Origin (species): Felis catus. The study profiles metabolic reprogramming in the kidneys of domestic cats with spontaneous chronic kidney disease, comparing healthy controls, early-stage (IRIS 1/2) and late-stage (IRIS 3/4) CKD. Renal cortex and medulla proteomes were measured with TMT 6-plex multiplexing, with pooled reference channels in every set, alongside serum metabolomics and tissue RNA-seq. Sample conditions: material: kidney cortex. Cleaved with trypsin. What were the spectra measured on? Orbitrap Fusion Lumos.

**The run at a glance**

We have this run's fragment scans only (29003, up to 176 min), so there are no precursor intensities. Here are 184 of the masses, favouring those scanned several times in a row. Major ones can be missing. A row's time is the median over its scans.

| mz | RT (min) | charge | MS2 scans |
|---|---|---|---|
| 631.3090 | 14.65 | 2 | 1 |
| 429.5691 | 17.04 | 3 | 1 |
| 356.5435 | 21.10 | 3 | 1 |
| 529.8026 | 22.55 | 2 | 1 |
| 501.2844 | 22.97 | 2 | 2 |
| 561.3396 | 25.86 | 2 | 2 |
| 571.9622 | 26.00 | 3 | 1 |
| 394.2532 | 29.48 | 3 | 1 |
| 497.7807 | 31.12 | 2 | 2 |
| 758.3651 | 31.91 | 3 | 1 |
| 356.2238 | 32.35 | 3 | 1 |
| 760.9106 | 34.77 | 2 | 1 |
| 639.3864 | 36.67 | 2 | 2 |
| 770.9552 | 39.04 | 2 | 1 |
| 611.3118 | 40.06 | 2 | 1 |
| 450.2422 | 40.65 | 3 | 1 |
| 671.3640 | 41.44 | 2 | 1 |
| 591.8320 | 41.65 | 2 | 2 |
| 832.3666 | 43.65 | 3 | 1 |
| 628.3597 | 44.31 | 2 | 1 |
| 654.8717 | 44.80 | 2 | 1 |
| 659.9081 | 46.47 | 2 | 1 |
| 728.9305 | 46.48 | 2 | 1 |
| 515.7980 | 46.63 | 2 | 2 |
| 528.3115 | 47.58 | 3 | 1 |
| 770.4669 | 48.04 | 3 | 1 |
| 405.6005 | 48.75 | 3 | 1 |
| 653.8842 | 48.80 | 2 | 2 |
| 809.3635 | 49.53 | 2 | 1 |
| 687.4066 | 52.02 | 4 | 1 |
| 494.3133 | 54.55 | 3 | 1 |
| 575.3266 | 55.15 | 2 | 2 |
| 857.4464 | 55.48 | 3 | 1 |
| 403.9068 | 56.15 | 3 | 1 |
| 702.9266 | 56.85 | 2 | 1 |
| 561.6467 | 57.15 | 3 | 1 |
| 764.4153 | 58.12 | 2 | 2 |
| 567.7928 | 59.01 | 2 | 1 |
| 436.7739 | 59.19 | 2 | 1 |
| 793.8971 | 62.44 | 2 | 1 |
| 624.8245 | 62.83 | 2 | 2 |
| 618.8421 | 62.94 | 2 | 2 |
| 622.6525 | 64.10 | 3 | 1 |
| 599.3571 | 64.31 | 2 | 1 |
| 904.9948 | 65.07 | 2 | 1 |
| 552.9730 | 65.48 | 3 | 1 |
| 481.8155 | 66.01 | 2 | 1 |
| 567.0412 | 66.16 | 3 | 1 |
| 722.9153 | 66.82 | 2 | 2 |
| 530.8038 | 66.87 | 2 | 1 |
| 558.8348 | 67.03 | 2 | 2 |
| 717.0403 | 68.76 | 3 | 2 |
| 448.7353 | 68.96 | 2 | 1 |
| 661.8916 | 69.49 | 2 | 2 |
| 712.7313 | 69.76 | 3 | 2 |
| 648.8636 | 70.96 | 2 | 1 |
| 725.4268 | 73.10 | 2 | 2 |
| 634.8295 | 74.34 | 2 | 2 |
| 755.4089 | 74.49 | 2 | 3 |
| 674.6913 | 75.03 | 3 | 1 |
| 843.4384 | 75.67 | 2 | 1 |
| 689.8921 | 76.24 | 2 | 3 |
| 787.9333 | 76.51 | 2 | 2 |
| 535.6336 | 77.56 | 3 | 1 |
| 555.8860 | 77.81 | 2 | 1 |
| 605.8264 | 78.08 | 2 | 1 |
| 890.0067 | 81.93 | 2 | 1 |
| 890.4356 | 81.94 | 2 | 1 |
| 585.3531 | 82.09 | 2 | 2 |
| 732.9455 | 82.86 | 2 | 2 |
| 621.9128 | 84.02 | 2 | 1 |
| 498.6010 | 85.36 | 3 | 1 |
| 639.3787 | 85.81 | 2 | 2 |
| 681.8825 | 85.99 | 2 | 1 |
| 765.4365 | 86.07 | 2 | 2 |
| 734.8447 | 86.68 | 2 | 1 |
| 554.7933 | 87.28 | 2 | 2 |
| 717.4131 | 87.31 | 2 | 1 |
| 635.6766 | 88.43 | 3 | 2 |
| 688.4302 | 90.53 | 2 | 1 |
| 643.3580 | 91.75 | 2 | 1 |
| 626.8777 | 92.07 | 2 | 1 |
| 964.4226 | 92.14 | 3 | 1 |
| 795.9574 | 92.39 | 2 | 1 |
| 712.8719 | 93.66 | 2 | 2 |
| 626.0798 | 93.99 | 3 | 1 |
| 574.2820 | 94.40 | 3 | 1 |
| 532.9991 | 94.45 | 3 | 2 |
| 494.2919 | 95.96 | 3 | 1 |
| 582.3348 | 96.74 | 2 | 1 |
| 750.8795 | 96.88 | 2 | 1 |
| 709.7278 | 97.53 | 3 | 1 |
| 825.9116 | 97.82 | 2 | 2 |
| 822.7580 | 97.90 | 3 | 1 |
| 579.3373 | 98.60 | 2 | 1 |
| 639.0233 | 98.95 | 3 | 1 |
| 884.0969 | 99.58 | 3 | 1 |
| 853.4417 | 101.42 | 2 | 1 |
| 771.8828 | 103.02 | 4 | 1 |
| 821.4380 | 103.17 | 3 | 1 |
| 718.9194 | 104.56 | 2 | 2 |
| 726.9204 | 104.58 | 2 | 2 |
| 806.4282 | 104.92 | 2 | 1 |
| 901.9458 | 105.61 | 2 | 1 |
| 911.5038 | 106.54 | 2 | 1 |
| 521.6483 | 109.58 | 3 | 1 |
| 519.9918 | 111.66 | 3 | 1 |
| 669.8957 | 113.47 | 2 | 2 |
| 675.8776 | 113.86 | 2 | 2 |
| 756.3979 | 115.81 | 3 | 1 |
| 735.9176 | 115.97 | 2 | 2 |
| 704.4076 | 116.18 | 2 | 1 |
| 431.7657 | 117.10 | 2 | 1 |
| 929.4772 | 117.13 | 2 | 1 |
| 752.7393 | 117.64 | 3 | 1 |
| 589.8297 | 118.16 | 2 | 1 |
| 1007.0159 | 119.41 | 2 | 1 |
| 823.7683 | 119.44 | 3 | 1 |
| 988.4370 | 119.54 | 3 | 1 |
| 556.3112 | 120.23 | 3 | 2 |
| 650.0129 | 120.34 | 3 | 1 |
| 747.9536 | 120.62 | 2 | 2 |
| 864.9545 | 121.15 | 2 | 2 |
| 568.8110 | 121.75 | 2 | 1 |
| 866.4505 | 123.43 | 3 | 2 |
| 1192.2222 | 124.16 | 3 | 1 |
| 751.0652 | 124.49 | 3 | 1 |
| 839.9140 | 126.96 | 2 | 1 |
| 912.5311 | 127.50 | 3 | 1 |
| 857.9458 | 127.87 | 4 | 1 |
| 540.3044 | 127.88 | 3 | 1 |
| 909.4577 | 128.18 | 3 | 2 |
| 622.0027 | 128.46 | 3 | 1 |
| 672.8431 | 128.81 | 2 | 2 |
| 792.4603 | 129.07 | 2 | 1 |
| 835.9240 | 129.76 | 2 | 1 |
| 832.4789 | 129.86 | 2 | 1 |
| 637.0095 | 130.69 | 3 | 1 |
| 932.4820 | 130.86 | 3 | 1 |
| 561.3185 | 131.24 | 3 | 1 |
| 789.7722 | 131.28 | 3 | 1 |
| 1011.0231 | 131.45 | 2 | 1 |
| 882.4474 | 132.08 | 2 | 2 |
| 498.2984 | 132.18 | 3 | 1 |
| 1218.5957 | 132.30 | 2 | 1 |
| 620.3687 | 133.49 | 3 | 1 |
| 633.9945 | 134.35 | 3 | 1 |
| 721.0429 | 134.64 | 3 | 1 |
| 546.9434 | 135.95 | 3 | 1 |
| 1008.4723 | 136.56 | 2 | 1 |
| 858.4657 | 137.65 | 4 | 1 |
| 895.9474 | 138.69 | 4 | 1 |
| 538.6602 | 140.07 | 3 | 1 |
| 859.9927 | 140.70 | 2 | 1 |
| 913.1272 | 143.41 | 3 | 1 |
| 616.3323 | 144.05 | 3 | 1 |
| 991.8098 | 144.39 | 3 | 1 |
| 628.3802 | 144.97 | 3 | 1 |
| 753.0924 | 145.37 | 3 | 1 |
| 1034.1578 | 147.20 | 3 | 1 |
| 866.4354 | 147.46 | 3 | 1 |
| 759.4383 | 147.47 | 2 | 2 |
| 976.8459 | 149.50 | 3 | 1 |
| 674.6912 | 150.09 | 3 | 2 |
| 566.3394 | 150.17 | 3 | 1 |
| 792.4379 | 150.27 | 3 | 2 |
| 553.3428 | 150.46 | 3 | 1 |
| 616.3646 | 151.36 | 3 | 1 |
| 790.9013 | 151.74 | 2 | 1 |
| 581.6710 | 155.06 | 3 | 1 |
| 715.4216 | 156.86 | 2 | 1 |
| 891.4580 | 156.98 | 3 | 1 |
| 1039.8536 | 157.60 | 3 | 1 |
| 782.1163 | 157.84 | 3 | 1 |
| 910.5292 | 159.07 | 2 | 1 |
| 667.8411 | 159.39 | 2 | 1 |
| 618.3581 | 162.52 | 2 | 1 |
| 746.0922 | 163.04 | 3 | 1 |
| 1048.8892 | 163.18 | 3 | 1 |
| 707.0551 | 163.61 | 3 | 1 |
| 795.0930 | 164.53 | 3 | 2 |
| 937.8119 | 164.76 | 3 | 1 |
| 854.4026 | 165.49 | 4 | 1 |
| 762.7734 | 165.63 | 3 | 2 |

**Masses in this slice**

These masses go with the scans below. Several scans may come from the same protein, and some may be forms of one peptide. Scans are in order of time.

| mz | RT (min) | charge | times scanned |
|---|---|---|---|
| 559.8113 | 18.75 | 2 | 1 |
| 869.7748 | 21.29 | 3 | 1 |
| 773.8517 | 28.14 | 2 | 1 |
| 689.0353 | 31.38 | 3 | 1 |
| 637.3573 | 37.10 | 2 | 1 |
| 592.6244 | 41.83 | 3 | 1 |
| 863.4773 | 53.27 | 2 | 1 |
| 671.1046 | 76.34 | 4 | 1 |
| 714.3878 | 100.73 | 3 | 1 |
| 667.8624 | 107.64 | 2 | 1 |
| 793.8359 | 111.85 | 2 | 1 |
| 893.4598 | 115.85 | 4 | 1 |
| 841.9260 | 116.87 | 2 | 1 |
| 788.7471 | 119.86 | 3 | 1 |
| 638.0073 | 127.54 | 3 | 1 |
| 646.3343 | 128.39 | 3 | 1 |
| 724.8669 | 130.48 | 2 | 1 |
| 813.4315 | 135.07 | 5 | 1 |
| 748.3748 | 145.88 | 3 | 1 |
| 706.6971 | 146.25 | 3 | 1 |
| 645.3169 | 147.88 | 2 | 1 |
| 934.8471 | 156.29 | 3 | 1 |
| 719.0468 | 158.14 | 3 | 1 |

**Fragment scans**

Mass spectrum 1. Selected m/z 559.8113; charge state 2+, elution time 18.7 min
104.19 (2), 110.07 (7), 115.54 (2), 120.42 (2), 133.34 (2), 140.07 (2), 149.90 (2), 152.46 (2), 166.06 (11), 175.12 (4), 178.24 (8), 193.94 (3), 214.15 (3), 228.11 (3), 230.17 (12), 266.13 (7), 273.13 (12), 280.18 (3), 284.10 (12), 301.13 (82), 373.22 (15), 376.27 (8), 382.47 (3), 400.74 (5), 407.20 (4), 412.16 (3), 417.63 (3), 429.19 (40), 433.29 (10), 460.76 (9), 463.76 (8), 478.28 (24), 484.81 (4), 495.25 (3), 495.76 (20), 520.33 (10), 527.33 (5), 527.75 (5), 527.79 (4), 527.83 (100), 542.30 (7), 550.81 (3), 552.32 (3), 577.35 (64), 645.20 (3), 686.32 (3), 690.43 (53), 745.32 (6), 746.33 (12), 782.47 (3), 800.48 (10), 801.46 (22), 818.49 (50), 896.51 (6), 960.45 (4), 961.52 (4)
Proposed peptide: YHQIGSGK[+229.1629]
Match confidence: secure
Peaks accounted for: imm. H at 110.07, whole tag at 230.17, internal-HQ at 266.13, a2 at 273.13, b2 at 301.13, y1 at 376.27, y6-H2O^2 at 400.74, b3-NH3 at 412.16, b3 at 429.19, y2 at 433.29, y7^2 at 478.28, y3 at 520.33, p-H2O^2 at 550.81, y4 at 577.35, b6 at 686.32, y5 at 690.43, y6-H2O at 800.48, y6-NH3 at 801.46, y6 at 818.49

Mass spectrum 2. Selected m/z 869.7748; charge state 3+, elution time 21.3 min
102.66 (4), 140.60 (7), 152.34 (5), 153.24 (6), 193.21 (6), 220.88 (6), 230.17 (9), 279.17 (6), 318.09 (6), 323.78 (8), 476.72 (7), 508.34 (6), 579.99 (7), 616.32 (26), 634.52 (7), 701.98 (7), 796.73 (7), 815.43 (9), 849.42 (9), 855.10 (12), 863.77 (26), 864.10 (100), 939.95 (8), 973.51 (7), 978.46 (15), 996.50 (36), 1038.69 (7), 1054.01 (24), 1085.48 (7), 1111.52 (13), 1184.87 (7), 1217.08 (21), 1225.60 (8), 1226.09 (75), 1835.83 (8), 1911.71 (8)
Proposed peptide: [+229.1629]-RDDLGK[+229.1629]GGNEESTQTGNAGSR
Match confidence: probable
Peaks accounted for: whole tag at 230.17, b3 at 616.32, b11^2 at 815.43, p-H2O^3 at 863.77, p-NH3^3 at 864.10, y17^2 at 939.95, b14^2 at 973.51, y10 at 978.46, y18^2 at 996.50, y19^2 at 1054.01, y20^2 at 1111.52

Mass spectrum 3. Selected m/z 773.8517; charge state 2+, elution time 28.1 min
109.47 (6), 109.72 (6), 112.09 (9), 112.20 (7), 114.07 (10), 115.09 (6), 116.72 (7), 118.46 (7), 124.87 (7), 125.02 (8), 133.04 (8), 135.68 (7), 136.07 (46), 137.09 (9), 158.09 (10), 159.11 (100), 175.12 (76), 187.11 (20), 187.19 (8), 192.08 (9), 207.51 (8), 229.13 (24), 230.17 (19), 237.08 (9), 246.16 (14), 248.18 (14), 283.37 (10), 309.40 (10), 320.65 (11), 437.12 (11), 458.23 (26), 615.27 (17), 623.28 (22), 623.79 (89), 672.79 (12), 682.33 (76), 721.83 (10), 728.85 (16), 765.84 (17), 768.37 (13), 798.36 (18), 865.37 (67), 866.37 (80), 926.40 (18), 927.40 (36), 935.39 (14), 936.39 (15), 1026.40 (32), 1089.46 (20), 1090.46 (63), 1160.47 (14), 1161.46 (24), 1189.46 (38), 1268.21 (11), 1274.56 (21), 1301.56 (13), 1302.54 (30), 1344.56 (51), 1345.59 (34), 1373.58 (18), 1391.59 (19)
Proposed peptide: SVDRYEDC[+57.0215]YLAR
Match confidence: secure
Peaks accounted for: imm. R-NH3 at 112.09, imm. C(cam) at 133.04, imm. Y at 136.07, y1-NH3 at 158.09, a2 at 159.11, y1 at 175.12, b2 at 187.11, y2-NH3 at 229.13, y2 at 246.16, b4 at 458.23, y9^2 at 623.28, y5 at 682.33, b7 at 865.37, y7 at 926.40, y8 at 1089.46, b10 at 1301.56

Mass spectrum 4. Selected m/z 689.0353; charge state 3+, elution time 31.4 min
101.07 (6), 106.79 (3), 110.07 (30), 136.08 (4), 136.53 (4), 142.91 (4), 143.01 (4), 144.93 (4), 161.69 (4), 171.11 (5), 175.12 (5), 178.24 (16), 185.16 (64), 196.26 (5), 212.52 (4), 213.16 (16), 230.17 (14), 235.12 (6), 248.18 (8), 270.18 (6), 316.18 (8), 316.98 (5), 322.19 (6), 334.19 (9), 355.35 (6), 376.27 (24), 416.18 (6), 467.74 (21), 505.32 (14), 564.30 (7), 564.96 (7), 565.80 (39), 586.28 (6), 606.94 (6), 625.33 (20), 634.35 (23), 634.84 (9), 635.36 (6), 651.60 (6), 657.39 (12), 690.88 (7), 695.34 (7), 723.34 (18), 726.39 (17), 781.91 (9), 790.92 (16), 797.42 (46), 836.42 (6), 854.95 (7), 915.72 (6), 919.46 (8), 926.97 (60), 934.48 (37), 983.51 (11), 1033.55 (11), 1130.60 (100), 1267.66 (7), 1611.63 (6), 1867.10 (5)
Proposed peptide: VLGSQEALHPVHYEEK[+229.1629]
Match confidence: secure
Peaks accounted for: imm. Q at 101.07, imm. H at 110.07, imm. Y at 136.08, internal-LG at 171.11, a2 at 185.16, b2 at 213.16, whole tag at 230.17, internal-HP at 235.12, b3 at 270.18, internal-ALH at 322.19, internal-HPV at 334.19, y1 at 376.27, internal-SQEA at 416.18, y5^2 at 467.74, y2 at 505.32, y7^2 at 565.80, y8-H2O^2 at 625.33, b12^2 at 634.84, y9^2 at 690.88, y10^2 at 726.39, y11-H2O^2 at 781.91, y11^2 at 790.92, y4 at 797.42, y12^2 at 854.95, y14^2 at 926.97, y5 at 934.48, y15^2 at 983.51, y6 at 1033.55, y7 at 1130.60, y8 at 1267.66

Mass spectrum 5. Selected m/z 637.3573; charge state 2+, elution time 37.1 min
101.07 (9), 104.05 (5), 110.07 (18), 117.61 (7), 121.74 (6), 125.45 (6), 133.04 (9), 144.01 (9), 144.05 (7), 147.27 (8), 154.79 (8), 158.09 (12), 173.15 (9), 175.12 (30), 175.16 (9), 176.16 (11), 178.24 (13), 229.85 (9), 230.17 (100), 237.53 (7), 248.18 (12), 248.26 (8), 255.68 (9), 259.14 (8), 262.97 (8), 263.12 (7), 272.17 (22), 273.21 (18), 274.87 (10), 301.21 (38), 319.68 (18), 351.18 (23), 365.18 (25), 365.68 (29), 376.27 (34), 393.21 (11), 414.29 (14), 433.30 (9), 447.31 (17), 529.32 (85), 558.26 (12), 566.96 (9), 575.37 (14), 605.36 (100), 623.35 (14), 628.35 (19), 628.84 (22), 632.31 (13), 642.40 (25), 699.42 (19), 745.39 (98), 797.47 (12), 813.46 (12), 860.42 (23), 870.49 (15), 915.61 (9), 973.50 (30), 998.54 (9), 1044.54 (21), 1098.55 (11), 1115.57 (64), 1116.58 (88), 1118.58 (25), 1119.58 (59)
Proposed peptide: [+229.1629]-AIDLGNGQTR
Match confidence: secure
Peaks accounted for: imm. Q at 101.07, y1-NH3 at 158.09, y1 at 175.12, whole tag at 230.17, y2-NH3 at 259.14, a1 at 273.21, b1 at 301.21, b2 at 414.29, b3 at 529.32, y5-NH3 at 558.26, p-H2O^2 at 628.35, p-NH3^2 at 628.84, y6 at 632.31, b4 at 642.40, b5 at 699.42, y7 at 745.39, b6 at 813.46, y8 at 860.42, b7 at 870.49, y9 at 973.50, b8 at 998.54

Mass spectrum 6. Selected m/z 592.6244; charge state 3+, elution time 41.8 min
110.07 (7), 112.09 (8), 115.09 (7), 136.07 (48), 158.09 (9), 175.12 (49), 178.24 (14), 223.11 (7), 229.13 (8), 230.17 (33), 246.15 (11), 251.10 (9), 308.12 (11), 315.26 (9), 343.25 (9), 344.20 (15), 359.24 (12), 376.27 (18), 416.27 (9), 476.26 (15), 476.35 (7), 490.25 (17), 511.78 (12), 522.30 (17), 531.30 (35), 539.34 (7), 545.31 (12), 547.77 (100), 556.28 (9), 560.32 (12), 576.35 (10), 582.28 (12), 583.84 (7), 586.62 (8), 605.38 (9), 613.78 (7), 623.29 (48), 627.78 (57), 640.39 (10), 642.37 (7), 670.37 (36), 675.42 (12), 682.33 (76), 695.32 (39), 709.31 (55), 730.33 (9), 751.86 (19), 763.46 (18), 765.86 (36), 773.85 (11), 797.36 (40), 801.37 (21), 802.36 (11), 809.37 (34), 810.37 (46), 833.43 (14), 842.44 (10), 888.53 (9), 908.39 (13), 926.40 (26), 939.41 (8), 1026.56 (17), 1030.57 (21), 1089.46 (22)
Relative to scan 3, the neutral mass is about 229.16 Da heavier. The peaks in common include that scan's y1, y2, y5, y7, y8 and y9^2. Moved by the same mass: that scan's b2 to 416.27.
Proposed peptide: [+229.1629]-SVDRYEDC[+57.0215]YLAR
Match confidence: secure
Peaks accounted for: imm. R-NH3 at 112.09, imm. Y at 136.07, y1-NH3 at 158.09, y1 at 175.12, y2-NH3 at 229.13, whole tag at 230.17, y2 at 246.15, b4^2 at 344.20, y3 at 359.24, b2 at 416.27, b6^2 at 490.25, y4 at 522.30, b3 at 531.30, b7^2 at 547.77, p-H2O^3 at 586.62, y9^2 at 623.29, b8^2 at 627.78, b4-NH3 at 670.37, y5 at 682.33, b9^2 at 709.31, y11^2 at 730.33, b10^2 at 765.86, y6 at 797.36, b11^2 at 801.37, b5-NH3 at 833.43, y7-H2O at 908.39, y7 at 926.40, y8 at 1089.46

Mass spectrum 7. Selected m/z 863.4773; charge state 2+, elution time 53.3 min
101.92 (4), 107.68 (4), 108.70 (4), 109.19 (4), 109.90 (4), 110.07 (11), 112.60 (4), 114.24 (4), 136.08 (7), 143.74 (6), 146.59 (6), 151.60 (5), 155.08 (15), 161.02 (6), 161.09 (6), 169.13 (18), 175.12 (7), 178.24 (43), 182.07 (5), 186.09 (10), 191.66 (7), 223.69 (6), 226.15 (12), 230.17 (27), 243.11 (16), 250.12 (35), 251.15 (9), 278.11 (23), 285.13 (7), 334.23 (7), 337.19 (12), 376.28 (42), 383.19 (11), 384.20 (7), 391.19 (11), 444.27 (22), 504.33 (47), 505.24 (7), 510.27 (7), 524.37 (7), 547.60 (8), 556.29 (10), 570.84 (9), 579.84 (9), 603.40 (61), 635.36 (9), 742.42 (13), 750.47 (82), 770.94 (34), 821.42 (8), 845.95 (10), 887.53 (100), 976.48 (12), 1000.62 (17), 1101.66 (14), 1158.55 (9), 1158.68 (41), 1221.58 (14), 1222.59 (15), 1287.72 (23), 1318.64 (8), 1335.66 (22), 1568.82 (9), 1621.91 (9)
Proposed peptide: GQGPVEGTIHFVQK[+229.1629]
Match confidence: secure
Peaks accounted for: imm. H at 110.07, internal-GP at 155.08, b2 at 186.09, whole tag at 230.17, b3 at 243.11, internal-IH at 251.15, internal-HF at 285.13, y1 at 376.28, internal-GPVE at 383.19, internal-HFV at 384.20, y2 at 504.33, y8-H2O^2 at 570.84, y8^2 at 579.84, y3 at 603.40, y9-H2O^2 at 635.36, y11^2 at 742.42, y4 at 750.47, y12^2 at 770.94, b9-H2O at 821.42, y5 at 887.53, b10 at 976.48, y6 at 1000.62, y7 at 1101.66, y8 at 1158.68, y9 at 1287.72

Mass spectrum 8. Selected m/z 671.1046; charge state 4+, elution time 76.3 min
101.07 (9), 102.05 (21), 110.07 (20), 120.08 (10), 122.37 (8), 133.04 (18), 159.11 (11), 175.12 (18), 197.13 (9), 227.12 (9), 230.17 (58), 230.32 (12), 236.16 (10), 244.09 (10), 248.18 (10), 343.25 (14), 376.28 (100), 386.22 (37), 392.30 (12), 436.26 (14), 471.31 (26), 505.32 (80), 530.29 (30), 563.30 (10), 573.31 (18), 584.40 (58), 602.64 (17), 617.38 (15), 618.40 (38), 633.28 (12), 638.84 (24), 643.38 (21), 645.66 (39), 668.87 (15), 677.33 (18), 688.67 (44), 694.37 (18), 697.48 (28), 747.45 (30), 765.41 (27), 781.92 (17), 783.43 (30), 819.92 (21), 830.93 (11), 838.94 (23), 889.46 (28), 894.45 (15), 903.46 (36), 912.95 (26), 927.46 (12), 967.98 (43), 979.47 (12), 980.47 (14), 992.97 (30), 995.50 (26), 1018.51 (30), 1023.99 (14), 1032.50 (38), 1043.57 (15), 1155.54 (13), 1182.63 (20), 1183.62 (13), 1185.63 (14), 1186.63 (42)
Proposed peptide: [+229.1629]-LQLLC[+57.0215]GEHRPENEEELEK[+229.1629]
Match confidence: secure
Peaks accounted for: imm. Q at 101.07, imm. E at 102.05, imm. H at 110.07, imm. C(cam) at 133.04, whole tag at 230.17, internal-EN at 244.09, b1 at 343.25, y1 at 376.28, b2 at 471.31, y2 at 505.32, b3 at 584.40, b13^3 at 602.64, y3 at 618.40, b14^3 at 645.66, b9^2 at 668.87, b15^3 at 688.67, b4 at 697.48, y4 at 747.45, b11^2 at 781.92, y11^2 at 819.92, b12^2 at 838.94, b13^2 at 903.46, y13^2 at 912.95, b14^2 at 967.98, y14^2 at 992.97, b15-NH3^2 at 1023.99, b15^2 at 1032.50, b7 at 1043.57

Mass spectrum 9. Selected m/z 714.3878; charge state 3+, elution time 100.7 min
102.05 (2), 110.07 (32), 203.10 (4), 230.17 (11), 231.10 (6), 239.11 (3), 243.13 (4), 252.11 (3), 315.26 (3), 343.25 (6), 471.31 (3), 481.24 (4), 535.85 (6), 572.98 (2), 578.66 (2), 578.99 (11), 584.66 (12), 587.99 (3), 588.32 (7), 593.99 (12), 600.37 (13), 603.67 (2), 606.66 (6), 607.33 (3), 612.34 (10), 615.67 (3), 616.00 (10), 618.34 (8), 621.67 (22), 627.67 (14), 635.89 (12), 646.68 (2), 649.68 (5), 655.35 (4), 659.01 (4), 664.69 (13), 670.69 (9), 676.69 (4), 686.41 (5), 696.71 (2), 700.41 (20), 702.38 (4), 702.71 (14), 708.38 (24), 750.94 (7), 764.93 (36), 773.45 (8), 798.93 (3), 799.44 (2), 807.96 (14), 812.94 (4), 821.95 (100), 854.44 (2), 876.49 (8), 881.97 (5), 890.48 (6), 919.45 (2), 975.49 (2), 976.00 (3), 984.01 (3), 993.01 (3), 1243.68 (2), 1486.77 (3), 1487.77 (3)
Proposed peptide: [+229.1629]-IQELK[+229.1629]EAEENHTEL
Match confidence: secure
Peaks accounted for: imm. E at 102.05, imm. H at 110.07, internal-TE-CO at 203.10, whole tag at 230.17, internal-TE at 231.10, internal-HT at 239.11, y2-H2O at 243.13, internal-NH at 252.11, a1 at 315.26, b1 at 343.25, b2 at 471.31, y4-H2O at 481.24, b5^2 at 535.85, b6^2 at 600.37, b7^2 at 635.89, b8^2 at 700.41, p-H2O^3 at 708.38, b9^2 at 764.93, b10-H2O^2 at 812.94, b10^2 at 821.95, b11-NH3^2 at 881.97, b11^2 at 890.48

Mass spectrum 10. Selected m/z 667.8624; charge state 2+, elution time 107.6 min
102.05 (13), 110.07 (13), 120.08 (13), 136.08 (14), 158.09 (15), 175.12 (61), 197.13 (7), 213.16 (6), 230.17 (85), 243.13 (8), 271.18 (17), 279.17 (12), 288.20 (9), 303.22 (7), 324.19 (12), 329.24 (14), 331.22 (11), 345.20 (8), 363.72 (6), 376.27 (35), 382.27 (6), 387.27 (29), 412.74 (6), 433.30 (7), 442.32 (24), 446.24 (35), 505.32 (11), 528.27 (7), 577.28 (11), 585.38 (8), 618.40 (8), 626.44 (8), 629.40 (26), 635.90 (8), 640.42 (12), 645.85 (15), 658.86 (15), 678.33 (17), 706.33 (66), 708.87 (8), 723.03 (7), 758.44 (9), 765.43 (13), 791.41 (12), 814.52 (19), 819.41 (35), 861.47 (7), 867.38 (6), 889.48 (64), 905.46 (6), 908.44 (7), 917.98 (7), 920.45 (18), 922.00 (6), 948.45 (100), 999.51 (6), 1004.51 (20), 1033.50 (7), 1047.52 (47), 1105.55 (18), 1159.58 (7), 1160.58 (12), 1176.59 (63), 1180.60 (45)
Proposed peptide: [+229.1629]-TDMELEVLR
Match confidence: secure
Peaks accounted for: imm. E at 102.05, y1-NH3 at 158.09, y1 at 175.12, internal-VL at 213.16, whole tag at 230.17, internal-EL at 243.13, y2-NH3 at 271.18, y2 at 288.20, a1 at 303.22, b1 at 331.22, y3 at 387.27, b2 at 446.24, b3 at 577.28, y5 at 629.40, p-H2O^2 at 658.86, a4 at 678.33, b4 at 706.33, y6 at 758.44, a5 at 791.41, b5 at 819.41, y7 at 889.48, a6 at 920.45, b6 at 948.45, y8 at 1004.51, b7 at 1047.52

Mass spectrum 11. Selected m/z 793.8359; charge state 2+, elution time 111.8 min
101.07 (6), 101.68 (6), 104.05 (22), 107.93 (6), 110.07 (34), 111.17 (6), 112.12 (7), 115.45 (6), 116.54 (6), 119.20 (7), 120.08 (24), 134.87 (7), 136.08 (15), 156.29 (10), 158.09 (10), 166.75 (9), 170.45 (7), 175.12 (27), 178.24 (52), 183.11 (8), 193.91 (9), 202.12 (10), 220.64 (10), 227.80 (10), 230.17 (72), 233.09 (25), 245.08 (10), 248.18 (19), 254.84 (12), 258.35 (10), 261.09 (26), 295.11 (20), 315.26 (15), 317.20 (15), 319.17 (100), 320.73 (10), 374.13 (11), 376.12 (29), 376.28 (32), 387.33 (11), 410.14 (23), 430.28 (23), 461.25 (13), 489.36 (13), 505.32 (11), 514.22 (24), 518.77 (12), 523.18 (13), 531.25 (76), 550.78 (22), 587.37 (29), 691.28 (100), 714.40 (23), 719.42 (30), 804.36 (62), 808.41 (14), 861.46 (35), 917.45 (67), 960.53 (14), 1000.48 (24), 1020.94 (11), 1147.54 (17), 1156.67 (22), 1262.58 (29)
Proposed peptide: MEDFM[+15.9949]LLC[+57.0215]PDGSR
Match confidence: secure
Peaks accounted for: imm. M at 104.05, imm. F at 120.08, y1-NH3 at 158.09, y1 at 175.12, a2 at 233.09, internal-ED at 245.08, b2 at 261.09, internal-FM[+15.9949] at 295.11, y3 at 319.17, b3 at 376.12, internal-DFM[+15.9949] at 410.14, y5-NH3 at 514.22, b4 at 523.18, y5 at 531.25, y6 at 691.28, y7 at 804.36, y8 at 917.45, y9-CH4SO at 1000.48, y11-CH4SO at 1262.58

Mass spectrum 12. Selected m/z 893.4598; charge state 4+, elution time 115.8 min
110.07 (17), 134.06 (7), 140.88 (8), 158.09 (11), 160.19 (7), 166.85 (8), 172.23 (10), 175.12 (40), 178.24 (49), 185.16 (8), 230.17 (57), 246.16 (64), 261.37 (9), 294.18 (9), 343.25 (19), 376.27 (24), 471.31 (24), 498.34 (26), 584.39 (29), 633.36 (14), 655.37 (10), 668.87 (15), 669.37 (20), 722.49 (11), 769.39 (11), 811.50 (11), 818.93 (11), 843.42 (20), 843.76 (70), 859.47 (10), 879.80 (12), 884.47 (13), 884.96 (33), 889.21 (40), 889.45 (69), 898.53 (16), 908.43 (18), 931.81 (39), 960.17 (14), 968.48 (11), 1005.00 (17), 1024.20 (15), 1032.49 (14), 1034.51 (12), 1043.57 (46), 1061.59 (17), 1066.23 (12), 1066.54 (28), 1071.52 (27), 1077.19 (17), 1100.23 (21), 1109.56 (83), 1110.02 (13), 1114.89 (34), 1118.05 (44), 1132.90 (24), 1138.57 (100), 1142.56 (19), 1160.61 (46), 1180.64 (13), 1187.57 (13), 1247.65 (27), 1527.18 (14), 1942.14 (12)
Compared with scan 8, this peptide measures about 889.42 Da heavier. Shared peaks include that scan's b1, b2, b3, b7, b9^2 and b15^2.
Proposed peptide: [+229.1629]-LQLLC[+57.0215]GEHRPENEEELEK[+229.1629]ELYQEAR
Match confidence: secure
Peaks accounted for: imm. H at 110.07, y1-NH3 at 158.09, y1 at 175.12, whole tag at 230.17, y2 at 246.16, b1 at 343.25, b2 at 471.31, b3 at 584.39, y8^2 at 633.36, b9^2 at 668.87, b9^2+i at 669.37, b17^3 at 769.39, y11^2 at 818.93, y18^3 at 843.42, p-NH3^4 at 889.21, p-NH3^4+i at 889.45, y7 at 908.43, y14^2 at 1005.00, b15^2 at 1032.49, b7 at 1043.57, b22^3 at 1066.23, y16^2 at 1118.05, b24^3 at 1132.90, b8 at 1180.64, y17-NH3^2 at 1187.57

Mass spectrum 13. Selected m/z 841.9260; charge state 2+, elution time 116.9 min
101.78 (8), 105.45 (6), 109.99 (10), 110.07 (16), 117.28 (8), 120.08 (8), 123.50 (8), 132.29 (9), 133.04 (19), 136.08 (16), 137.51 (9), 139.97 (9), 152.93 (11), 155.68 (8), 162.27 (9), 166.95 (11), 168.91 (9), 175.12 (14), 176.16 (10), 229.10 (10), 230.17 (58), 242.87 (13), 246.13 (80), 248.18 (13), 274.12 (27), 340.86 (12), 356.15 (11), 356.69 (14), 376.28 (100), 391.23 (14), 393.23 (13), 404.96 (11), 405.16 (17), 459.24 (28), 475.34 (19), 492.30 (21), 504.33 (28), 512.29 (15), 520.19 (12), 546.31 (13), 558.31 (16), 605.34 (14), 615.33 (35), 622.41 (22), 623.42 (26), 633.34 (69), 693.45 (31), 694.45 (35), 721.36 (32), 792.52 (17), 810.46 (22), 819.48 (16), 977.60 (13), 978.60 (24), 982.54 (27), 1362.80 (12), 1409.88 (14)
Proposed peptide: C[+57.0215]LMDDAGQVAFVK[+229.1629]
Match confidence: secure
Peaks accounted for: imm. F at 120.08, a1 at 133.04, whole tag at 230.17, a2 at 246.13, b2 at 274.12, y1 at 376.28, b3 at 405.16, y2 at 475.34, b4 at 520.19, y3 at 622.41, y4 at 693.45, y5 at 792.52, y7 at 977.60

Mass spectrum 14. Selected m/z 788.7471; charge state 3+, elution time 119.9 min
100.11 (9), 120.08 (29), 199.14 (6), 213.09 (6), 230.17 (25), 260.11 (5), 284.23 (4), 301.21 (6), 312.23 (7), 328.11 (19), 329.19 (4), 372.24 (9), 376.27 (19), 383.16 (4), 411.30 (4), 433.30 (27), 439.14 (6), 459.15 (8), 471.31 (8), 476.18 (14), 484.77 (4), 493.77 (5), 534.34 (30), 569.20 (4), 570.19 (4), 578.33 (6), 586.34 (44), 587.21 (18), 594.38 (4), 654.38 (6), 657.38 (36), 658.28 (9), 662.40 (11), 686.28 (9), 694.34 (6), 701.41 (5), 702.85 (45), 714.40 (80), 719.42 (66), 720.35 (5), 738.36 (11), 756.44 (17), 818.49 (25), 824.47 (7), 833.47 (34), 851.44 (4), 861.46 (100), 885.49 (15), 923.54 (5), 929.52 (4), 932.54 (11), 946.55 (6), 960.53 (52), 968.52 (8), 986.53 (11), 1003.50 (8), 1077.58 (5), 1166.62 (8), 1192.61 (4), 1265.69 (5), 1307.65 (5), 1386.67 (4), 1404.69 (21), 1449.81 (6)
Proposed peptide: [+229.1629]-AAVDAGFVPN[+0.9840]DMQVGQTGK[+229.1629]
Match confidence: secure
Peaks accounted for: imm. F at 120.08, internal-PN[+0.9840] at 213.09, whole tag at 230.17, internal-MQ at 260.11, b1 at 301.21, internal-PN[+0.9840]D at 328.11, b2 at 372.24, y1 at 376.27, y2 at 433.30, internal-PN[+0.9840]DM at 459.15, b3 at 471.31, y3 at 534.34, b4 at 586.34, internal-PN[+0.9840]DMQ at 587.21, b5 at 657.38, y4 at 662.40, internal-PN[+0.9840]DMQV at 686.28, y11-NH3^2 at 694.34, y5-H2O at 701.41, y11^2 at 702.85, b6 at 714.40, y5 at 719.42, y6 at 818.49, a7 at 833.47, b7 at 861.46, y7-NH3 at 929.52, a8 at 932.54, y7 at 946.55, b8 at 960.53, y8 at 1077.58, y9 at 1192.61, y10 at 1307.65, y11 at 1404.69

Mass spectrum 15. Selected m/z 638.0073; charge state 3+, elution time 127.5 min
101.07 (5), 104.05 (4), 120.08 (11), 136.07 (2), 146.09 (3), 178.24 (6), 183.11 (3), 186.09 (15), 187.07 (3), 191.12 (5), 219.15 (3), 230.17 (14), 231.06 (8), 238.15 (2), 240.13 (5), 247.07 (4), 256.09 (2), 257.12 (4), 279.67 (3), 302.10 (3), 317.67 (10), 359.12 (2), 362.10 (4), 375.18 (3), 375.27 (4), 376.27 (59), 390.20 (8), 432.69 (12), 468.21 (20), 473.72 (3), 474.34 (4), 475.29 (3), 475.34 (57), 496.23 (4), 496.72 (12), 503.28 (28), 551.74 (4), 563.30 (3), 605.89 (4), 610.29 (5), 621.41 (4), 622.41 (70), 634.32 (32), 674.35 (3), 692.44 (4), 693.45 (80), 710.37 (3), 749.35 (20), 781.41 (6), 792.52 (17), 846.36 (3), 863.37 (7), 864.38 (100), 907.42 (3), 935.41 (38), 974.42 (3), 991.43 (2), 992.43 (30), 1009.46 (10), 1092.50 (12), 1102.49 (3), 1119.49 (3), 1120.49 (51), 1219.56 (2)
Against scan 13, this peptide measures about 229.16 Da heavier. The peaks in common include scan 13's y1, y2, y3, y4 and y5. Moved by the same mass: scan 13's b2 to 503.28, b3 to 634.32, b4 to 749.35.
Proposed peptide: [+229.1629]-C[+57.0215]LMDDAGQVAFVK[+229.1629]
Match confidence: secure
Peaks accounted for: imm. Q at 101.07, imm. M at 104.05, imm. F at 120.08, internal-GQ at 186.09, internal-DA at 187.07, whole tag at 230.17, internal-DD at 231.06, internal-MD at 247.07, internal-AGQ at 257.12, internal-DDA at 302.10, internal-DDAG at 359.12, internal-MDD at 362.10, y1 at 376.27, b1 at 390.20, a2 at 475.29, y2 at 475.34, b2 at 503.28, y3 at 622.41, b3 at 634.32, y4 at 693.45, b4 at 749.35, y5 at 792.52, b5-H2O at 846.36, b5 at 864.38, a6 at 907.42, b6 at 935.41, b7-H2O at 974.42, b7 at 992.43, a8 at 1092.50, b8-H2O at 1102.49, b8 at 1120.49, b9 at 1219.56

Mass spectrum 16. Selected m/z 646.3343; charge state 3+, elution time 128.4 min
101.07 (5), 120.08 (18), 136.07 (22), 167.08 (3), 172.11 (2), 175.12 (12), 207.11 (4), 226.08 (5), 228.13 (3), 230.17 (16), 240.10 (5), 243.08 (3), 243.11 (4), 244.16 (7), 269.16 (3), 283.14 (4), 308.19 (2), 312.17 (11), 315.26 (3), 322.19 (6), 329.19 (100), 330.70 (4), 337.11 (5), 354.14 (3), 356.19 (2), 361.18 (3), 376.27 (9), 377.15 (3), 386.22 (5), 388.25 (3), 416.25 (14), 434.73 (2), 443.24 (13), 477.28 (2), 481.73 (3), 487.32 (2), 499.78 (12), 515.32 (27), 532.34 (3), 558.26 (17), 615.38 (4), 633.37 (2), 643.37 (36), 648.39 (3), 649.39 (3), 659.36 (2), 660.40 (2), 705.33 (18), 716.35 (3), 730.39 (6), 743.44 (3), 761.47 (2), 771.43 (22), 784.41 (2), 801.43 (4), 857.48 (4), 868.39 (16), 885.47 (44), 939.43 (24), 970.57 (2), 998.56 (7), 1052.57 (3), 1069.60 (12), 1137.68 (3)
Proposed peptide: [+229.1629]-WVQQNIAYFGGDPGR
Match confidence: secure
Peaks accounted for: imm. Q at 101.07, imm. F at 120.08, imm. Y at 136.07, y1 at 175.12, internal-VQ at 228.13, whole tag at 230.17, internal-QN at 243.11, y3-NH3 at 312.17, y3 at 329.19, internal-FGGD at 377.15, a1 at 388.25, b1 at 416.25, a2 at 487.32, b2 at 515.32, y6 at 558.26, a3 at 615.38, b3 at 643.37, y7 at 705.33, a4 at 743.44, b4 at 771.43, a5 at 857.48, y8 at 868.39, b5 at 885.47, y9 at 939.43, a6 at 970.57, b6 at 998.56, b7-NH3 at 1052.57, b7 at 1069.60

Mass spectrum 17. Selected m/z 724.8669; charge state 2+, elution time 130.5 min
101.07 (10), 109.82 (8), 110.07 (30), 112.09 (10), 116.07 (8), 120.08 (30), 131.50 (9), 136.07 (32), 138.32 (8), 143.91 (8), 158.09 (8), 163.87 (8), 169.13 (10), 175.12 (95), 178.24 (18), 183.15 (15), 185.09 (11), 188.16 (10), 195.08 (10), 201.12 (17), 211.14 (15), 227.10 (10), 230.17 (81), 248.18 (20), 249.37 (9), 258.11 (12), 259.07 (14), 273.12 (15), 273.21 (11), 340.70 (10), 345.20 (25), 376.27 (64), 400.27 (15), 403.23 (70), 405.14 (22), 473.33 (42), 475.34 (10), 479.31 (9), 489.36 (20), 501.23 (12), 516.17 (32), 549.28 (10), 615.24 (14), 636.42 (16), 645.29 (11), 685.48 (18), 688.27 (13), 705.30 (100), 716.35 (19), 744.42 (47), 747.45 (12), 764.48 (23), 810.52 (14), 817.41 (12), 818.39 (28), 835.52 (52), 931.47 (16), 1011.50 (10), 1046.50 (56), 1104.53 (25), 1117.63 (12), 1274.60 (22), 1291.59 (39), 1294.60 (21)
Proposed peptide: [+229.1629]-DMNDILDLDR
Match confidence: secure
Peaks accounted for: imm. R-NH3 at 112.09, y1-NH3 at 158.09, y1 at 175.12, whole tag at 230.17, y2-NH3 at 273.12, b1 at 345.20, y3 at 403.23, y4-NH3 at 501.23, b4-NH3 at 688.27, b4 at 705.30, p-NH3^2 at 716.35, y6 at 744.42, b5 at 818.39, b6 at 931.47, b7 at 1046.50, y9 at 1104.53, b9 at 1274.60

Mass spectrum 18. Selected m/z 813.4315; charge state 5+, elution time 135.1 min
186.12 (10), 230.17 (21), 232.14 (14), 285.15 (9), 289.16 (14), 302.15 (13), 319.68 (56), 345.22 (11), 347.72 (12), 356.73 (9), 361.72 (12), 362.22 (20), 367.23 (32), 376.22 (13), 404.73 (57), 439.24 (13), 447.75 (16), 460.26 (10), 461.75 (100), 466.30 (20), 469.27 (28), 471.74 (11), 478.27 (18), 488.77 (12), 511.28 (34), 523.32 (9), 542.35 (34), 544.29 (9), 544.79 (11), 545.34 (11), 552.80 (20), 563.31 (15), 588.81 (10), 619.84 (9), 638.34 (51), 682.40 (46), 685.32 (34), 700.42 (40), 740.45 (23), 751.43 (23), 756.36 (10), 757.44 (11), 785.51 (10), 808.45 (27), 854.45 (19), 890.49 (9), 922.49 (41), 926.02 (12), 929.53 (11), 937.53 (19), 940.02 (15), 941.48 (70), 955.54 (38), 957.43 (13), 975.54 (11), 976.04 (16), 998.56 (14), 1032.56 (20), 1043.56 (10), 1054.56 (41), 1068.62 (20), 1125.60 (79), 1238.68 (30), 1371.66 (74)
Proposed peptide: [+229.1629]-HVGDLGNVTAGK[+229.1629]DGVANVSMEDSLIALSGDHSIIGR
Match confidence: secure
Peaks accounted for: whole tag at 230.17, y2 at 232.14, internal-LGN at 285.15, b4^2 at 319.68, y3 at 345.22, b1 at 367.23, b5^2 at 376.22, b6^2 at 404.73, b7^2 at 461.75, b2 at 466.30, b8^2 at 511.28, b3 at 523.32, y5 at 545.34, b9-H2O^2 at 552.80, y11^2 at 563.31, b10-NH3^2 at 588.81, y12^2 at 619.84, b4 at 638.34, y6 at 682.40, b5 at 751.43, b6 at 808.45, y8 at 854.45, b14^2 at 890.49, b7 at 922.49, b15^2 at 940.02, y9 at 941.48, b16^2 at 975.54, b16^2+i at 976.04, b17^2 at 1032.56, y10 at 1054.56, y11 at 1125.60, y12 at 1238.68

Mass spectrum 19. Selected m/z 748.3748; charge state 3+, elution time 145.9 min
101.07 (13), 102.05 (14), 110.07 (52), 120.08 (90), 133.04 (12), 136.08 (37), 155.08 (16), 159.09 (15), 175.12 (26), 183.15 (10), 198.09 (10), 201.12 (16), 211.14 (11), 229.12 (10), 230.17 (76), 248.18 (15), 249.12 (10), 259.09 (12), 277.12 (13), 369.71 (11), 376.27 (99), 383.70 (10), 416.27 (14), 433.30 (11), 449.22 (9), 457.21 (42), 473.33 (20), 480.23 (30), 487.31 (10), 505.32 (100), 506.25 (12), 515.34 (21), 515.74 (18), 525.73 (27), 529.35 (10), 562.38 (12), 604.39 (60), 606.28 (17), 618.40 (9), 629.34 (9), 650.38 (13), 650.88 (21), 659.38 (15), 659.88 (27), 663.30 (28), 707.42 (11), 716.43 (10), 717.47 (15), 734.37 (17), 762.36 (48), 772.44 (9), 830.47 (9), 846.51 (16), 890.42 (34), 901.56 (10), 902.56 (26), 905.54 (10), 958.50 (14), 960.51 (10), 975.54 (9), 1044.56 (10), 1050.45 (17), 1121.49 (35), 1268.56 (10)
Proposed peptide: [+229.1629]-TC[+57.0215]DGVQC[+57.0215]AFEELVEK[+229.1629]
Match confidence: secure
Peaks accounted for: imm. Q at 101.07, imm. E at 102.05, imm. F at 120.08, imm. C(cam) at 133.04, internal-VE-CO at 201.12, internal-VE at 229.12, whole tag at 230.17, internal-FE-CO at 249.12, internal-EE at 259.09, internal-FE at 277.12, y1 at 376.27, y2-H2O at 487.31, y2 at 505.32, y3 at 604.39, b3 at 606.28, b4 at 663.30, y4 at 717.47, a5 at 734.37, b5 at 762.36, y5 at 846.51, b6 at 890.42, b7 at 1050.45, b8 at 1121.49, b9 at 1268.56

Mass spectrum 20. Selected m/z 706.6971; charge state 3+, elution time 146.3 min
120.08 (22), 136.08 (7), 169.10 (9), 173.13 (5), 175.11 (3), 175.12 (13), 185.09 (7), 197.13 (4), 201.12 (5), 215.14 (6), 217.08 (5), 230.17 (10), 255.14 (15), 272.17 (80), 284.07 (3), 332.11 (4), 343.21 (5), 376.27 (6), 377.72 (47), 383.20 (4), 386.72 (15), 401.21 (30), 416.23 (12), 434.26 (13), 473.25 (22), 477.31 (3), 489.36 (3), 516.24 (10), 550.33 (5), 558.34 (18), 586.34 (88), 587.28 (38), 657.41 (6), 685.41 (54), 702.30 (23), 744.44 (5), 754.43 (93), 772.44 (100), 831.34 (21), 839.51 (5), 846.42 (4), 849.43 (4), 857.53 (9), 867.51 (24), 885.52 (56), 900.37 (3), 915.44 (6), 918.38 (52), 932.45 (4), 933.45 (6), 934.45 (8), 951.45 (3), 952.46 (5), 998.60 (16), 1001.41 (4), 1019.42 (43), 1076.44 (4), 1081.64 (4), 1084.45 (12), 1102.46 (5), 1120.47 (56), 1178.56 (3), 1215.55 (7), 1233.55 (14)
Proposed peptide: [+229.1629]-ADGLVSLLTTSEDADEPR
Match confidence: secure
Peaks accounted for: internal-SL-CO at 173.13, y1 at 175.12, internal-LT-H2O at 197.13, internal-SL at 201.12, internal-LT at 215.14, internal-SE at 217.08, whole tag at 230.17, y2-NH3 at 255.14, y2 at 272.17, internal-SED at 332.11, y3-H2O at 383.20, y3 at 401.21, b2 at 416.23, b3 at 473.25, y4 at 516.24, a4 at 558.34, b4 at 586.34, y5 at 587.28, a5 at 657.41, b5 at 685.41, y6 at 702.30, a6 at 744.44, b6-H2O at 754.43, b6 at 772.44, y7 at 831.34, a7 at 857.53, b7-H2O at 867.51, b7 at 885.52, y8-H2O at 900.37, y8 at 918.38, b8 at 998.60, y9-H2O at 1001.41, y9 at 1019.42, b9-H2O at 1081.64, y10-H2O at 1102.46, y10 at 1120.47, y11-H2O at 1215.55, y11 at 1233.55

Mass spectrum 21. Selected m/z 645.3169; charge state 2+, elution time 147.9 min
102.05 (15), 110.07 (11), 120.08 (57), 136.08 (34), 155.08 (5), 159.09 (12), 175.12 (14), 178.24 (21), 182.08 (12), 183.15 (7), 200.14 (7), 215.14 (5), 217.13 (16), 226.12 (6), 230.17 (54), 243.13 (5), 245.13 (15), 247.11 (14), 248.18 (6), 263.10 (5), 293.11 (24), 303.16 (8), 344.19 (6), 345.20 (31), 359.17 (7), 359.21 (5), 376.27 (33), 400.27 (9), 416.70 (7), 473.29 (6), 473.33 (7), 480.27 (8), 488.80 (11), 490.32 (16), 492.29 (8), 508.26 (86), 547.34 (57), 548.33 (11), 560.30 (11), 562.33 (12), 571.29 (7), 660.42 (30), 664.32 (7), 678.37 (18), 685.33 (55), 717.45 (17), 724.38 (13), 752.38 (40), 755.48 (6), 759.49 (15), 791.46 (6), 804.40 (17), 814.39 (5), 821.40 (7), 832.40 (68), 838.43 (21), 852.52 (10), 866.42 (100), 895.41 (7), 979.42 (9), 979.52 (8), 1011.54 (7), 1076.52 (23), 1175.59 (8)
Proposed peptide: [+229.1629]-DYPFNIEY
Match confidence: secure
Peaks accounted for: imm. E at 102.05, imm. F at 120.08, imm. Y at 136.08, y1 at 182.08, whole tag at 230.17, y2-H2O at 293.11, b1 at 345.20, internal-PFN at 359.17, a2 at 480.27, b2 at 508.26, a4 at 724.38, b4 at 752.38, a5 at 838.43, b5 at 866.42
Likely co-fragmented peptide: [+229.1629]-DPENFPFVVLGNK[+229.1629] (3+), giving y1 at 376.27, y2 at 490.32, y3 at 547.34, b3 at 571.29, y4 at 660.42, b4 at 685.33, y5 at 759.49, b5 at 832.40, b7 at 1076.52, b8 at 1175.59

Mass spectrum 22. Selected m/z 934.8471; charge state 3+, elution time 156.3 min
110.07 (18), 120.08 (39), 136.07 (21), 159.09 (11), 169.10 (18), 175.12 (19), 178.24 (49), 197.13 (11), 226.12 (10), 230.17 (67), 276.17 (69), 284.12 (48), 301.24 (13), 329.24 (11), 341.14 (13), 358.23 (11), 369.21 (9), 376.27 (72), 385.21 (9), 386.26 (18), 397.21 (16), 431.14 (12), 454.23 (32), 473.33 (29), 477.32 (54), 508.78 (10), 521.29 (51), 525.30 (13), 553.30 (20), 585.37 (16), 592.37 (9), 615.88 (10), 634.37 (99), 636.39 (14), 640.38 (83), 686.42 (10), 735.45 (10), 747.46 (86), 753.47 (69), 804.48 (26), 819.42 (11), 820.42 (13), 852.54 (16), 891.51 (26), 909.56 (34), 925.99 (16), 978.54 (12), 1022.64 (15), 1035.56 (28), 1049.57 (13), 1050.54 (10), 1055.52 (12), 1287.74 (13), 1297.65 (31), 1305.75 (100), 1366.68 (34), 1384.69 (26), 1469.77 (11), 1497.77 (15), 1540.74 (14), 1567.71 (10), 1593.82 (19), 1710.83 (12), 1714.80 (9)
Proposed peptide: [+229.1629]-GAYIIGSSGFDSIPADLGVIYTK[+229.1629]
Match confidence: secure
Peaks accounted for: imm. F at 120.08, imm. Y at 136.07, internal-PA at 169.10, whole tag at 230.17, internal-PAD at 284.12, b2 at 358.23, internal-SIPA at 369.21, y1 at 376.27, internal-DLGV at 385.21, internal-IPAD at 397.21, internal-PADLG at 454.23, y2 at 477.32, b3 at 521.29, internal-PADLGV at 553.30, b4 at 634.37, y3 at 640.38, y4-H2O at 735.45, b5 at 747.46, y4 at 753.47, b6 at 804.48, y5 at 852.54, b7 at 891.51, y6 at 909.56, b8 at 978.54, y7 at 1022.64, b9 at 1035.56, y10-H2O at 1287.74, b11 at 1297.65, y10 at 1305.75, b12-H2O at 1366.68, b12 at 1384.69, a13 at 1469.77, b13 at 1497.77

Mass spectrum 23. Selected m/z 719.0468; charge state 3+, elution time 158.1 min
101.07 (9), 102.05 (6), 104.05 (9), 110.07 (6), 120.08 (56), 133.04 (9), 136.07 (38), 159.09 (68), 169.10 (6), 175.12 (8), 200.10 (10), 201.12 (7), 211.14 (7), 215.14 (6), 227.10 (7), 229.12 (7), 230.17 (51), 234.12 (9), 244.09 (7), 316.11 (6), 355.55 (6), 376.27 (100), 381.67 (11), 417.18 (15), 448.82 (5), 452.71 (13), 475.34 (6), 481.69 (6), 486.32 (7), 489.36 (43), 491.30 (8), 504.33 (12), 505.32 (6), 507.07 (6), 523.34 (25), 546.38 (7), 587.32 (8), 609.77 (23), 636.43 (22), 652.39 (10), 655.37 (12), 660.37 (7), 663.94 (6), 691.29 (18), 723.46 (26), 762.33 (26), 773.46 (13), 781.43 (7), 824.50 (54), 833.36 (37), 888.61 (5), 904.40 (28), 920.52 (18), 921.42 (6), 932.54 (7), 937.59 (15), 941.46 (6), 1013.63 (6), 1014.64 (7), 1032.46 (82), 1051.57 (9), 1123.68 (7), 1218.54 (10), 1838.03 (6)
Proposed peptide: [+229.1629]-DC[+57.0215]GEAAAQWITSFLK[+229.1629]
Match confidence: secure
Peaks accounted for: imm. Q at 101.07, imm. E at 102.05, imm. F at 120.08, imm. C(cam) at 133.04, imm. W at 159.09, internal-AQ at 200.10, internal-IT at 215.14, whole tag at 230.17, y1 at 376.27, y2 at 489.36, y3 at 636.43, b4 at 691.29, y4 at 723.46, b5 at 762.33, y5 at 824.50, b6 at 833.36, b7 at 904.40, y6 at 937.59, b8 at 1032.46, y7 at 1123.68, b9 at 1218.54

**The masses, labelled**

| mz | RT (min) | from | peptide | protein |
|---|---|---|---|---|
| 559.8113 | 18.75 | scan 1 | YHQIGSGK[+229.1629] | HNRNPDL |
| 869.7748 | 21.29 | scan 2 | [+229.1629]-RDDLGK[+229.1629]GGNEESTQTGNAGSR | Superoxide dismutase [Cu-Zn] (A0ABI7XFM9) |
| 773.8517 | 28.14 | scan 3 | SVDRYEDC[+57.0215]YLAR | Serotransferrin (A0ABI7XZV6) |
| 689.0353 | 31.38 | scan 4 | VLGSQEALHPVHYEEK[+229.1629] | MAOA |
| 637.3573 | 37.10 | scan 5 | [+229.1629]-AIDLGNGQTR | FAH |
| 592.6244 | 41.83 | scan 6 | [+229.1629]-SVDRYEDC[+57.0215]YLAR | Serotransferrin (A0ABI7XZV6) |
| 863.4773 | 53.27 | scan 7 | GQGPVEGTIHFVQK[+229.1629] | Superoxide dismutase [Cu-Zn] (A0ABI7XFM9) |
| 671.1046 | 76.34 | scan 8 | [+229.1629]-LQLLC[+57.0215]GEHRPENEEELEK[+229.1629] | Metaxin-1 (A0ABI7X0A5) |
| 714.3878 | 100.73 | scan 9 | [+229.1629]-IQELK[+229.1629]EAEENHTEL | CES2 |
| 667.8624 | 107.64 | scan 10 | [+229.1629]-TDMELEVLR | PEPD |
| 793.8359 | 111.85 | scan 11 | MEDFM[+15.9949]LLC[+57.0215]PDGSR | Serotransferrin (A0ABI7XZV6) |
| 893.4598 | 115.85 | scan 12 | [+229.1629]-LQLLC[+57.0215]GEHRPENEEELEK[+229.1629]ELYQEAR | Metaxin-1 (A0ABI7X0A5) |
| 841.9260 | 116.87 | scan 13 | C[+57.0215]LMDDAGQVAFVK[+229.1629] | Serotransferrin (A0ABI7XZV6) |
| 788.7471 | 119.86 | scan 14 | [+229.1629]-AAVDAGFVPN[+0.9840]DMQVGQTGK[+229.1629] | ETFA |
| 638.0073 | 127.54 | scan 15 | [+229.1629]-C[+57.0215]LMDDAGQVAFVK[+229.1629] | Serotransferrin (A0ABI7XZV6) |
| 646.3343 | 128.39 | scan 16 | [+229.1629]-WVQQNIAYFGGDPGR | CES2 |
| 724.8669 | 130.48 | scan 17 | [+229.1629]-DMNDILDLDR | NADP-dependent oxidoreductase domain-containing protein (A0ABI7XRY6) |
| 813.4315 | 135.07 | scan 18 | [+229.1629]-HVGDLGNVTAGK[+229.1629]DGVANVSMEDSLIALSGDHSIIGR | Superoxide dismutase [Cu-Zn] (A0ABI7XFM9) |
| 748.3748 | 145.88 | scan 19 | [+229.1629]-TC[+57.0215]DGVQC[+57.0215]AFEELVEK[+229.1629] | RAB18 |
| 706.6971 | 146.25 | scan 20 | [+229.1629]-ADGLVSLLTTSEDADEPR | GALK1 |
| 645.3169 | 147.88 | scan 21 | [+229.1629]-DYPFNIEY | NADP-dependent oxidoreductase domain-containing protein (A0ABI7XRY6) |
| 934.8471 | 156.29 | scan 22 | [+229.1629]-GAYIIGSSGFDSIPADLGVIYTK[+229.1629] | SCCPDH |
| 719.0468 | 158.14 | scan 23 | [+229.1629]-DC[+57.0215]GEAAAQWITSFLK[+229.1629] | MTARC2 |

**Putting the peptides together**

- Scans 2, 7 and 18: 3 peptides of Superoxide dismutase [Cu-Zn] (A0ABI7XFM9). These scans cover residues 11-24, 95-130 and 138-158 of its 168 residues.
- Scans 3, 6, 11, 13 and 15: 3 peptides of Serotransferrin (TF, A0ABI7XZV6). These scans cover residues 218-230, 258-269 and 585-597 of its 708 residues.
- Scans 8 and 12: 2 peptides of Metaxin-1 (A0ABI7X0A5). These scans cover residues 328-352 of its 494 residues.
- Scans 9 and 16: 2 peptides of Carboxylic ester hydrolase (CES2, A0ABI7W7D5). These scans cover residues 226-240 and 563-576 of its 611 residues.
- Scans 17 and 21: 2 peptides of NADP-dependent oxidoreductase domain-containing protein (A0ABI7XRY6). These scans cover residues 585-594 and 609-616 of its 616 residues.